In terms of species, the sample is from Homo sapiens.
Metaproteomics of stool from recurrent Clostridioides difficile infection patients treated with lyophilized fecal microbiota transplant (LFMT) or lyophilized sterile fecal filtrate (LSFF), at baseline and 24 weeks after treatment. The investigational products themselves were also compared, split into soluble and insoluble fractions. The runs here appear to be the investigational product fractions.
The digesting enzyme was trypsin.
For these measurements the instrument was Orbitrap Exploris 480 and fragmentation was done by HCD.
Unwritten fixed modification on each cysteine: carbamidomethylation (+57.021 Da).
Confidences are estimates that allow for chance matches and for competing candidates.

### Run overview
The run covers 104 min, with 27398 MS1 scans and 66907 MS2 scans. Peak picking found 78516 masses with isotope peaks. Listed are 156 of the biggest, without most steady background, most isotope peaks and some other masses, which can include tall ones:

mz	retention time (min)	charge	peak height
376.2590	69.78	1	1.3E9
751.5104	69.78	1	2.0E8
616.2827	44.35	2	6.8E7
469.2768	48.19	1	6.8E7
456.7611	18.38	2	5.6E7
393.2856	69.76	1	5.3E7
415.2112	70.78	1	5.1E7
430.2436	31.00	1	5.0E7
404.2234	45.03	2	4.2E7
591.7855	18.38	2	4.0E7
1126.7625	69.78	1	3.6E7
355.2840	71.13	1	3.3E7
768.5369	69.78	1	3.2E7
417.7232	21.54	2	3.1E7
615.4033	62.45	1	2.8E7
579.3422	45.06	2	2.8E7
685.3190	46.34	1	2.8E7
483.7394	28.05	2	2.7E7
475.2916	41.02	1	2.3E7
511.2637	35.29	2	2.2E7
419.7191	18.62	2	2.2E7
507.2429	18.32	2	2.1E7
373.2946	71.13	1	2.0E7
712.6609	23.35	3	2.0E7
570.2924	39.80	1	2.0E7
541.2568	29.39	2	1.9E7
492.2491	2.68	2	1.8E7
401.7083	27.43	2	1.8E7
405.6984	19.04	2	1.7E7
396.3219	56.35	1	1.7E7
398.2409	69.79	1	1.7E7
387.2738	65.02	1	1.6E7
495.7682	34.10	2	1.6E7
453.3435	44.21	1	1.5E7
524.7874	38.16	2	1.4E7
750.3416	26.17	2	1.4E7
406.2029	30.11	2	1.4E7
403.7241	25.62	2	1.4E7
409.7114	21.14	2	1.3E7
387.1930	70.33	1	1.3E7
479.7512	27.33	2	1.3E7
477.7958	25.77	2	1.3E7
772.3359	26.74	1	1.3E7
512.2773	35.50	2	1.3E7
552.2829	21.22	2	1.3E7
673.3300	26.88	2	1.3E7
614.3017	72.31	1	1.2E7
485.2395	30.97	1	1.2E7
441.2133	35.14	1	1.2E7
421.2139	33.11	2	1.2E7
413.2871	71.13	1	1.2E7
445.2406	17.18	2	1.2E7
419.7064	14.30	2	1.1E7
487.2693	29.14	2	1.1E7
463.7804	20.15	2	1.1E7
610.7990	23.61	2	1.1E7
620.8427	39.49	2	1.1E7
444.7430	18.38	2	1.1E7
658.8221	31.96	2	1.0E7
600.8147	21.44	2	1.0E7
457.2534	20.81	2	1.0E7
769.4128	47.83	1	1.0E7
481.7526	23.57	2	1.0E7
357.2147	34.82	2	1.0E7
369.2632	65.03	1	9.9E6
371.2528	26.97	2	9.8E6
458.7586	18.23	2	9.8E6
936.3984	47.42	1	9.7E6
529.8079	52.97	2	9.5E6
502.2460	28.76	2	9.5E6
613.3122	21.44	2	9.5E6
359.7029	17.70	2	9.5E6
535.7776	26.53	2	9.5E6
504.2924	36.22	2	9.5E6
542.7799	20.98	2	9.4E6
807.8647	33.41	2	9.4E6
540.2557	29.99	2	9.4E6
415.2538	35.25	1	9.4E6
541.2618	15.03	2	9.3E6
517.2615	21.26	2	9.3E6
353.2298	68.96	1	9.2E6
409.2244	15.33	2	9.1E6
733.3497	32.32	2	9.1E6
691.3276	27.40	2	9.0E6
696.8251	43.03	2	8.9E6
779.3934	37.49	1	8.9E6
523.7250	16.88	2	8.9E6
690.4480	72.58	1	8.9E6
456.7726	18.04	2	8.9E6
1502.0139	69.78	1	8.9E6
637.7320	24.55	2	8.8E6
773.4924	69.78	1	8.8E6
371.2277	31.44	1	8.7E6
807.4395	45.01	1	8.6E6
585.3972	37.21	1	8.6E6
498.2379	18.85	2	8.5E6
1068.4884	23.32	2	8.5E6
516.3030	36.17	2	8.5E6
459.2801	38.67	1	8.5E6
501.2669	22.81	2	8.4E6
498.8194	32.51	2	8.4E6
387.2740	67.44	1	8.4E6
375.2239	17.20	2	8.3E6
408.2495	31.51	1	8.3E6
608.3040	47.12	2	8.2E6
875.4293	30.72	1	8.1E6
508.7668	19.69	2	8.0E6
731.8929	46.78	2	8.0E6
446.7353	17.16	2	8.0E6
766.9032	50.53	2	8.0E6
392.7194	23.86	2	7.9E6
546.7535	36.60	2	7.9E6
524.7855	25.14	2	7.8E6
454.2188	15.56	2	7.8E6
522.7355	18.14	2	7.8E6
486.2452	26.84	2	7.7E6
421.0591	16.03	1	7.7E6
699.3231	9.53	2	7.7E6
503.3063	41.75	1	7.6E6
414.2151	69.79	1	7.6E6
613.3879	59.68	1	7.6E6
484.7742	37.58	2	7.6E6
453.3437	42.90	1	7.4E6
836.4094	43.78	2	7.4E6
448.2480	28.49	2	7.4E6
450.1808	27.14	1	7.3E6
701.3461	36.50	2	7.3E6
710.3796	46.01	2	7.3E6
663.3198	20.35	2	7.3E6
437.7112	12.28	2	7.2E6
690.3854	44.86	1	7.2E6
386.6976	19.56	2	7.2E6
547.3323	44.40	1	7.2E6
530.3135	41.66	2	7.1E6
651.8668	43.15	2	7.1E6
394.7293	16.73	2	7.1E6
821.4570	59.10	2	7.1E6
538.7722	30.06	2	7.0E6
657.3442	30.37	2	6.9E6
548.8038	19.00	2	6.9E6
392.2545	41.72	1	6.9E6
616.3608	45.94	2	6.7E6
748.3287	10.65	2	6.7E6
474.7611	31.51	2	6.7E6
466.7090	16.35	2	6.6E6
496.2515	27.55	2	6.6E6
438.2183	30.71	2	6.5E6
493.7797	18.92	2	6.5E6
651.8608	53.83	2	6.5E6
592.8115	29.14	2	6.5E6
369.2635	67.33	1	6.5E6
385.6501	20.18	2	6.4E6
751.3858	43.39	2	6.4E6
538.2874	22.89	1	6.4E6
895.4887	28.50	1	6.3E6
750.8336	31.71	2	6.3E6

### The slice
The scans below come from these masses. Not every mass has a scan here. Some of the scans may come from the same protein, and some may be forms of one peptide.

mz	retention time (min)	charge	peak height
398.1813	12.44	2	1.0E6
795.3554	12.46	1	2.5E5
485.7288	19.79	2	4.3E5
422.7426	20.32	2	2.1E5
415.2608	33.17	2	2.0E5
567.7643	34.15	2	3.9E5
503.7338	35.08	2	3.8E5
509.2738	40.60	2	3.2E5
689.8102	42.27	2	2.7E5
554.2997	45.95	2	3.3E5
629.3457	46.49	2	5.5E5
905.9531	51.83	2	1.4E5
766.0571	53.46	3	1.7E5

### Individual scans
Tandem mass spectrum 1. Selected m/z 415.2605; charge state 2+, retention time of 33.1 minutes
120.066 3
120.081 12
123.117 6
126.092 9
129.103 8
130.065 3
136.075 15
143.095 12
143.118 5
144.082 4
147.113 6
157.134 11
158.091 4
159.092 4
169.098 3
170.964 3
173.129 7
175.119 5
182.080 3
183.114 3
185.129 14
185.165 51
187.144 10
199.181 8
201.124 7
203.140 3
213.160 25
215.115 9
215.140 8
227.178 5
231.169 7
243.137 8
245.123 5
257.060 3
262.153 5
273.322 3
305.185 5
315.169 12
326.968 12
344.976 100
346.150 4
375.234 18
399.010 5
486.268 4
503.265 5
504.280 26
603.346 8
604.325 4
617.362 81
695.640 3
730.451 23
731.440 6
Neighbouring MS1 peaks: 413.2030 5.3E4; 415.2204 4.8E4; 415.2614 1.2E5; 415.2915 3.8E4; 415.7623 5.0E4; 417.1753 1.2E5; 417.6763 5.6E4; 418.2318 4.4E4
Putative peptide: VLLELSR
Confidence: high, 99%
Next best: none in contention
Source protein: Aminopeptidase NAALADL1 (NAALADL1, Q9UQQ1) (or a close relative)
Ions assigned:
617.362,y5
185.165,a2
504.280,y4
213.160,b2
730.451,y6
375.234,y3
215.140,int LE-28
243.137,int LE
199.181,int LL-28
201.124,int LS
173.129,int LS-28
227.178,int LL
175.119,y1
262.153,y2
245.123,y2-17
158.091,y1-17
486.268,y4-18
183.114,int LS-18

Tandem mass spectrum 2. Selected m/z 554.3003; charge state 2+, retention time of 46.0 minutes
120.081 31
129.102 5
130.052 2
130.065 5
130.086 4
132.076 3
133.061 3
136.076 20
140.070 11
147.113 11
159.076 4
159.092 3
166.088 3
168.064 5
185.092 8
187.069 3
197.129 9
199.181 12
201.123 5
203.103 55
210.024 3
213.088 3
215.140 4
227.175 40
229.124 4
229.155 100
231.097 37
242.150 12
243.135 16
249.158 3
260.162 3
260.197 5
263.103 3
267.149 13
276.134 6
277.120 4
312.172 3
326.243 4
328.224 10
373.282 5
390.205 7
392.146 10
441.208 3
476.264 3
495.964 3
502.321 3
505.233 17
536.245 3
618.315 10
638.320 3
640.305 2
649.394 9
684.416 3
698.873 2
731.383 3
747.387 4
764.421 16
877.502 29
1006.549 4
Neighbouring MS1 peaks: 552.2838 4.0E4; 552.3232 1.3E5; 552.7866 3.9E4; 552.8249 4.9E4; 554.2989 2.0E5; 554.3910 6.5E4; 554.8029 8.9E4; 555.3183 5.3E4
Putative peptide: TELDFELIK
Confidence: high, 99%
Next best: none in contention
Source protein: Olfactomedin-4 (OLFM4, Q6UX06)
Ions assigned:
203.103,a2
231.097,b2
120.081,Imm-F
877.502,y7
505.233,int ELDF
764.421,y6
147.113,y1
392.146,int DFE
649.394,y5
390.205,int FEL
260.197,y2
373.282,y3
129.102,y1-18
747.387,y6-17
1006.549,y8
130.086,y1-17
502.321,y4
213.088,b2-18

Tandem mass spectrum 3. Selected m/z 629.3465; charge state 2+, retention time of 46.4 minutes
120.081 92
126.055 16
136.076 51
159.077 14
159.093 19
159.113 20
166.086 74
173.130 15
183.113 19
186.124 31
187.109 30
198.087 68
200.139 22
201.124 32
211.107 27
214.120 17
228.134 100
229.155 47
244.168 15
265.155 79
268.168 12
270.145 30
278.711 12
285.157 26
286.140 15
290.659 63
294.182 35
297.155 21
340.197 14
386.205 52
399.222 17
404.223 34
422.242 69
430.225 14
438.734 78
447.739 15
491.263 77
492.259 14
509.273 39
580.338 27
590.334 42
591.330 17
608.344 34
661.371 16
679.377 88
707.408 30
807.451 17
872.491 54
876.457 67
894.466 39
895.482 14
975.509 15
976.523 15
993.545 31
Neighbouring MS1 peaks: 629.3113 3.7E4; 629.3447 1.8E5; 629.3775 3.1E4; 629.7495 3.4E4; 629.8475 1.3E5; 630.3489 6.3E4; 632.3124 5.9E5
Putative peptide: VQGTPPVQSVVF
Confidence: high, 99%
Next best: none in contention
Source protein: Aminopeptidase NAALADL1 (NAALADL1, Q9UQQ1)
Ions assigned:
228.134,b2
120.081,Imm-F
679.377,b7
265.155,y2
166.086,y1
422.242,int PPVQ
876.457,b9-18
872.491,y8
386.205,b4
509.273,int PPVQS
894.466,b9
294.182,int PPV
608.344,int PPVQSV
993.545,b10
187.109,int SV
211.107,b2-17
285.157,b3
200.139,a2
159.113,int SV-28
661.371,b7-18
976.523,b10-17
159.077,int GT

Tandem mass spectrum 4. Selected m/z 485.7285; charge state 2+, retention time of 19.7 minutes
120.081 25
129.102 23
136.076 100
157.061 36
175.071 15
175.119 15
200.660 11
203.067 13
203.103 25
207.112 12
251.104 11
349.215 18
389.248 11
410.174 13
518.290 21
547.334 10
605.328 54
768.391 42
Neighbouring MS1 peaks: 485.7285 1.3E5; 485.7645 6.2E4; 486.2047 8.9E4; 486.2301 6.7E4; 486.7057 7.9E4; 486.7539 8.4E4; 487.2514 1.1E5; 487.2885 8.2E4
Putative peptide: SDYSETLR
Confidence: high, 99%
Next best: none in contention
Source protein: Aminopeptidase NAALADL1 (NAALADL1, Q9UQQ1)
Ions assigned:
136.076,Imm-Y
605.328,y5
768.391,y6
518.290,y4
175.071,a2
175.119,y1
203.067,b2
389.248,y3
251.104,int YS

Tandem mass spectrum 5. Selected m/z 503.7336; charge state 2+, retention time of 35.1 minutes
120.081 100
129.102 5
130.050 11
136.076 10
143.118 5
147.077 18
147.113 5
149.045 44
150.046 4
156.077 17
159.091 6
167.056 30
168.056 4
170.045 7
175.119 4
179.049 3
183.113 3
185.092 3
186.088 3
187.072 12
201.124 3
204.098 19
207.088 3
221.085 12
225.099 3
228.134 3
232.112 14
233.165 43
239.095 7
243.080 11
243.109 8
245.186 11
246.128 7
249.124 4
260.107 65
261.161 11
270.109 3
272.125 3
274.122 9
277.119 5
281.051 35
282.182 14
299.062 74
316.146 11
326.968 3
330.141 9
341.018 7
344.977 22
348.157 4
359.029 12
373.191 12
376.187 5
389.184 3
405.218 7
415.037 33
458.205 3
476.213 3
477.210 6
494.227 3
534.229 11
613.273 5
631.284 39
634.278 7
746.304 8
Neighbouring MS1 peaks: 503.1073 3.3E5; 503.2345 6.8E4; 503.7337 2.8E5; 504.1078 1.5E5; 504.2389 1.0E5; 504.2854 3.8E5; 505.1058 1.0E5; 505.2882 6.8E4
Putative peptide: FLDPGFSSH
Confidence: high, 99%
Next best: none in contention
Source protein: Aminopeptidase NAALADL1 (NAALADL1, Q9UQQ1)
Ions assigned:
120.081,Imm-F
233.165,a2
631.284,y6
156.077,y1
261.161,b2
316.146,y6^2
534.229,y5
330.141,y3
243.109,y2
746.304,y7
477.210,y4
376.187,b3
613.273,y6-18
389.184,int PGFS
270.109,int DPG
225.099,y2-18
476.213,int PGFSS

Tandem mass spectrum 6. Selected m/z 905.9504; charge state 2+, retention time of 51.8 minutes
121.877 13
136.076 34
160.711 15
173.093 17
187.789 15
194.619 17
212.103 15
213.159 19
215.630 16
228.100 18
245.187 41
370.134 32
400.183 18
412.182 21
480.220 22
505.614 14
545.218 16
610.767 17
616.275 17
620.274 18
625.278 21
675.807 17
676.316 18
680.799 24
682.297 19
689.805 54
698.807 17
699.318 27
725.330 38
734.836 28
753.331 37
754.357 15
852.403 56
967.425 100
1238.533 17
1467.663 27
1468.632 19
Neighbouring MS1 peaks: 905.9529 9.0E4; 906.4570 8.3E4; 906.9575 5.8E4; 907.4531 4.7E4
Putative peptide: DSWVHGAVDPSSGTAVLL
Confidence: high, 99%
Next best: none in contention
Source protein: Aminopeptidase NAALADL1 (NAALADL1, Q9UQQ1)
Ions assigned:
967.425,b9
852.403,b8
689.805,b14-18^2
245.187,y2
725.330,b15-18^2
753.331,b7
1467.663,b15
625.278,b5
213.159,int VL
682.297,b6
698.807,b14^2
1238.533,b12
610.767,b12-18^2
173.093,int TA

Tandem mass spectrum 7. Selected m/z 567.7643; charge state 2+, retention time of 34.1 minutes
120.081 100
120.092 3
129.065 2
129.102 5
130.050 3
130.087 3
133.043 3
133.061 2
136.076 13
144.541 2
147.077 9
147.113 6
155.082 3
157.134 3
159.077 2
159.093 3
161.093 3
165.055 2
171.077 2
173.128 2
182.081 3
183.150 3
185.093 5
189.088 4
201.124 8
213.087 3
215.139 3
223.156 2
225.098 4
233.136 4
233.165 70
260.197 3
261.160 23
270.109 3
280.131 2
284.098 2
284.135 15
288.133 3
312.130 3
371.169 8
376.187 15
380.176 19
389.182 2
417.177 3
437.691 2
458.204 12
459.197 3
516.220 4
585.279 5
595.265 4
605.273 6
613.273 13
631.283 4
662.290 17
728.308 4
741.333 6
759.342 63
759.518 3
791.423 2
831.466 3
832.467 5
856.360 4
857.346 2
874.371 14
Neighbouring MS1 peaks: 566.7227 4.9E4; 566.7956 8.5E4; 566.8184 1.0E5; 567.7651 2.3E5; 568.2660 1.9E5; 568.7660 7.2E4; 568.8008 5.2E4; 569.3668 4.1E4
Compared with scan 5, this peptide measures about 128.06 Da heavier. Shared peaks include that scan's b2 and b3. Moved by the same mass: that scan's y1 to 284.135 (y2 here), y2 to 371.169 (y3 here), y3 to 458.204 (y4 here), y4 to 605.273 (y5 here), y5 to 662.290 (y6 here).
Putative peptide: FLDPGFSSHQ
Confidence: high, 99%
Next best: none in contention
Source protein: Aminopeptidase NAALADL1 (NAALADL1, Q9UQQ1)
Ions assigned:
120.081,Imm-F
233.165,a2
759.342,y7
261.160,b2
380.176,y7^2
662.290,y6
376.187,b3
284.135,y2
874.371,y8
613.273,int PGFSSH
458.204,y4
147.077,y1
371.169,y3
605.273,y5
741.333,y7-18
185.093,int DP-28
225.098,int SH
856.360,y8-18
213.087,int DP
312.130,int SSH
270.109,int DPG
155.082,int PG
417.177,int DPGF
130.050,y1-17
459.197,int FSSH
857.346,y8-17
437.691,y8^2
389.182,int PGFS
129.065,y1-18

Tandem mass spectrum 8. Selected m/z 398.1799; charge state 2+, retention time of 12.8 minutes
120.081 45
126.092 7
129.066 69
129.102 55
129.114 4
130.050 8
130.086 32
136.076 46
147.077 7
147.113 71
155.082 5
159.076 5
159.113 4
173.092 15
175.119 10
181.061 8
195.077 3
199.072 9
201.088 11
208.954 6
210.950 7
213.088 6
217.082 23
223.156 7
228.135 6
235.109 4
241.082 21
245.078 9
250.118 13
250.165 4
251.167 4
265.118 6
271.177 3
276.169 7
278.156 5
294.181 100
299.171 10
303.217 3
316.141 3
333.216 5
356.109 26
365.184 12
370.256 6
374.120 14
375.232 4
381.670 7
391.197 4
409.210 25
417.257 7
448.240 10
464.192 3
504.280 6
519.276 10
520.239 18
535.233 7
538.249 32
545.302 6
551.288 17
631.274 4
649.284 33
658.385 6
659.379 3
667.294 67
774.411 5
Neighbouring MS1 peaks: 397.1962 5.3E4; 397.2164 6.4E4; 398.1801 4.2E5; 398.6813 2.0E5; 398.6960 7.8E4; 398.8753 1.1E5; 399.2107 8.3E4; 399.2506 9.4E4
Putative peptide: GAEEDFK
Confidence: high, 99%
Next best: none in contention
Source protein: Aminopeptidase NAALADL1 (NAALADL1, Q9UQQ1)
Ions assigned:
294.181,y2
147.113,y1
129.066,b2
667.294,y5
129.102,y1-18
120.081,Imm-F
649.284,y5-18
130.086,y1-17
538.249,y4
356.109,int EED-18
409.210,y3
217.082,int ED-28
520.239,y4-18
173.092,int AE-28
374.120,int EED
201.088,int AE
245.078,int ED
276.169,y2-18
391.197,y3-18

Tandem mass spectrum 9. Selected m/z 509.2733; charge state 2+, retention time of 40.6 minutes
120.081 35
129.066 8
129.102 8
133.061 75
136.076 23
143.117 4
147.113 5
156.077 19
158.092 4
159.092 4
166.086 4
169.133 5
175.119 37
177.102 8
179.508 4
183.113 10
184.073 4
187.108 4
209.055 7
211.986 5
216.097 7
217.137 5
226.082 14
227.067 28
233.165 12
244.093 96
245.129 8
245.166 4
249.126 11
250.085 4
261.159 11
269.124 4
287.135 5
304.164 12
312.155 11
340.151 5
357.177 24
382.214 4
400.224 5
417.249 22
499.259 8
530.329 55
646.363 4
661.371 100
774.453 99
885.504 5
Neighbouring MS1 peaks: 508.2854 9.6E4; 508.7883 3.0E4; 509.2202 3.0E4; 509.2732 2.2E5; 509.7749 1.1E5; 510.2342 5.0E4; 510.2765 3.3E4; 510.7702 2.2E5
Putative peptide: DQLMLLER
Confidence: high, 99%
Next best: none in contention
Source protein: Aminopeptidase NAALADL1 (NAALADL1, Q9UQQ1) (or a close relative)
Ions assigned:
661.371,y5
774.453,y6
244.093,b2
530.329,y4
175.119,y1
227.067,b2-17
357.177,b3
417.249,y3
226.082,b2-18
304.164,y2
245.129,int LM
216.097,a2
217.137,int LM-28
287.135,y2-17
340.151,b3-17
158.092,y1-17

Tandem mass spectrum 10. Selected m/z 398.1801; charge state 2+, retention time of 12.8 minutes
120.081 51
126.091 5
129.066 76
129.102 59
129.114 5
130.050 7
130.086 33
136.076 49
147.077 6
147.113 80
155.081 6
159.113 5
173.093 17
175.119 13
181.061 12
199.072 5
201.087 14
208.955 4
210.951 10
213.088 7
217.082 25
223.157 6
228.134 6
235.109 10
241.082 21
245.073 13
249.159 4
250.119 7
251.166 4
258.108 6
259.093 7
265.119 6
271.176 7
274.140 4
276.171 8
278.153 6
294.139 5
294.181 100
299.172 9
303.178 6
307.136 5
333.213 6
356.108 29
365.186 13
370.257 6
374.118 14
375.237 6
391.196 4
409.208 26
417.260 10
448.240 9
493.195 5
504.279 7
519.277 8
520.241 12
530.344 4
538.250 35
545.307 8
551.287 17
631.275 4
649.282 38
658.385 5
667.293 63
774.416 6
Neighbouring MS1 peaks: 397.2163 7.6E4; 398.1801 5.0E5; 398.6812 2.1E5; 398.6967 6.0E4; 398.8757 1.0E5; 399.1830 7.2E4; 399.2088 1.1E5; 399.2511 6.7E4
Same precursor as scan 8 and at about the same time. Recurring here: that scan's b2, y1, y2, y3, y4 and y5.
Putative peptide: GAEEDFK
Confidence: high, 99%
Next best: none in contention
Source protein: Aminopeptidase NAALADL1 (NAALADL1, Q9UQQ1)
Ions assigned:
294.181,y2
147.113,y1
129.066,b2
667.293,y5
129.102,y1-18
120.081,Imm-F
649.282,y5-18
538.250,y4
130.086,y1-17
356.108,int EED-18
409.208,y3
241.082,int EE-18
173.093,int AE-28
201.087,int AE
374.118,int EED
520.241,y4-18
276.171,y2-18
259.093,int EE
258.108,b3
391.196,y3-18

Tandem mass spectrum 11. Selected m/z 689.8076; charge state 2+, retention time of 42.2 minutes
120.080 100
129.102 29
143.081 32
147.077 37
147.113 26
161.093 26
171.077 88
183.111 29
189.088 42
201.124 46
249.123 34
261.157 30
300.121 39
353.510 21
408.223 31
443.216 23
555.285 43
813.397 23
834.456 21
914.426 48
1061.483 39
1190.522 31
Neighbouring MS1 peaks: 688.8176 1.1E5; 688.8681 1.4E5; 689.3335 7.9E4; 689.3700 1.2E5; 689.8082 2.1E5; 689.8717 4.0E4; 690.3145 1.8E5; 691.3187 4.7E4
Putative peptide: STEFTEEFFNK
Confidence: fairly high, 90%
Next best: none in contention
Source protein: Aminopeptidase NAALADL1 (NAALADL1, Q9UQQ1)
Ions assigned:
120.080,Imm-F
171.077,b2-18
914.426,y7
555.285,y4
189.088,b2
1061.483,y8
300.121,b3-18
249.123,int FT
1190.522,y9
408.223,y3
261.157,y2
129.102,y1-18
147.113,y1
161.093,a2

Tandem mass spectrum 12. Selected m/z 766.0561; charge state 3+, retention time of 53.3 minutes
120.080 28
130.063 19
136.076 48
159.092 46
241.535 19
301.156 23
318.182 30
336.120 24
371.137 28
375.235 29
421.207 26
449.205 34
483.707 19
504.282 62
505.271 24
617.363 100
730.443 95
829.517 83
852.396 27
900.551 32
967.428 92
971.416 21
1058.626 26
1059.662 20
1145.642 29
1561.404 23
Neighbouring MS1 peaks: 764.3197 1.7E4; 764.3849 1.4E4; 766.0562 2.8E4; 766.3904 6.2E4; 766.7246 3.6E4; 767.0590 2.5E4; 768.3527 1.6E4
Relative to scan 6, this peptide measures about 485.26 Da heavier. Shared peaks include that scan's b8 and b9. Moved by the same mass: scan 6's y2 to 730.443 (y6 here).
Putative peptide: DSWVHGAVDPSSGTAVLLELSR
Confidence: fairly high, 90%
Next best: none in contention
Source protein: Aminopeptidase NAALADL1 (NAALADL1, Q9UQQ1)
Ions assigned:
617.363,y5
730.443,y6
967.428,b9
829.517,y7
504.282,y4
159.092,Imm-W
900.551,y8
375.235,y3
1145.642,y11
371.137,b3-18
852.396,b8
1058.626,y10

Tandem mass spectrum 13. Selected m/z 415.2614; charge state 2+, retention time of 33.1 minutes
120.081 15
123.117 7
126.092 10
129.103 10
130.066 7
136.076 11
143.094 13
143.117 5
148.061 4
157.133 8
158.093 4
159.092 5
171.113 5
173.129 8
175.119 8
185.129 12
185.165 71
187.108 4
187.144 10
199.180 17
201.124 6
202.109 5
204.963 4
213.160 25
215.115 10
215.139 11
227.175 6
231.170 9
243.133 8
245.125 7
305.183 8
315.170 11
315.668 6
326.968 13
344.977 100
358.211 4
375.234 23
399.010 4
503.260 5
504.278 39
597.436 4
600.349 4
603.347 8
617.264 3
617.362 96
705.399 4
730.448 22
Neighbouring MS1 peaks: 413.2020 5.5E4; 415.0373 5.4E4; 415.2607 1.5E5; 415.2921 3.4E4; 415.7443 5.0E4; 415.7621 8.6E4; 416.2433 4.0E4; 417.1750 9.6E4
The same precursor as scan 1 and at about the same time. The peaks in common include that scan's b2, y1, y3, y4, y5 and y6.
Putative peptide: VLLELSR
Confidence: high, 99%
Next best: none in contention
Source protein: Aminopeptidase NAALADL1 (NAALADL1, Q9UQQ1) (or a close relative)
Ions assigned:
617.362,y5
185.165,a2
504.278,y4
213.160,b2
375.234,y3
730.448,y6
199.180,int LL-28
215.139,int LE-28
175.119,y1
173.129,int LS-28
243.133,int LE
245.125,y2-17
201.124,int LS
227.175,int LL
358.211,y3-17
158.093,y1-17

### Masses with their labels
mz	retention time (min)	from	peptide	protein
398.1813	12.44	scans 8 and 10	GAEEDFK	NAALADL1
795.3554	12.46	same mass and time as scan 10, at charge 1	GAEEDFK	NAALADL1
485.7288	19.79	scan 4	SDYSETLR	NAALADL1
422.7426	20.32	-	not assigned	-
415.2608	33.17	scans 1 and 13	VLLELSR	NAALADL1 (or a close relative)
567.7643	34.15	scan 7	FLDPGFSSHQ	NAALADL1
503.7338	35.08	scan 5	FLDPGFSSH	NAALADL1
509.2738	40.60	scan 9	DQLMLLER	NAALADL1 (or a close relative)
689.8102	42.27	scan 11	STEFTEEFFNK	NAALADL1
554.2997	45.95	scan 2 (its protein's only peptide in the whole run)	TELDFELIK	OLFM4 (rests on one peptide)
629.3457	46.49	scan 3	VQGTPPVQSVVF	NAALADL1
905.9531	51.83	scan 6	DSWVHGAVDPSSGTAVLL	NAALADL1
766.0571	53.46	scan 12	DSWVHGAVDPSSGTAVLLELSR	NAALADL1

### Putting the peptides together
- Scans 1, 3, 4, 5, 6, 7, 8, 9, 10, 11, 12 and 13: 10 peptides of Aminopeptidase NAALADL1 (NAALADL1, Q9UQQ1). These scans cover residues 169-175, 370-391, 423-433, 456-467, 557-566, 590-597 and 657-664 of its 740 residues. 2 of the peptides could also come from a close relative.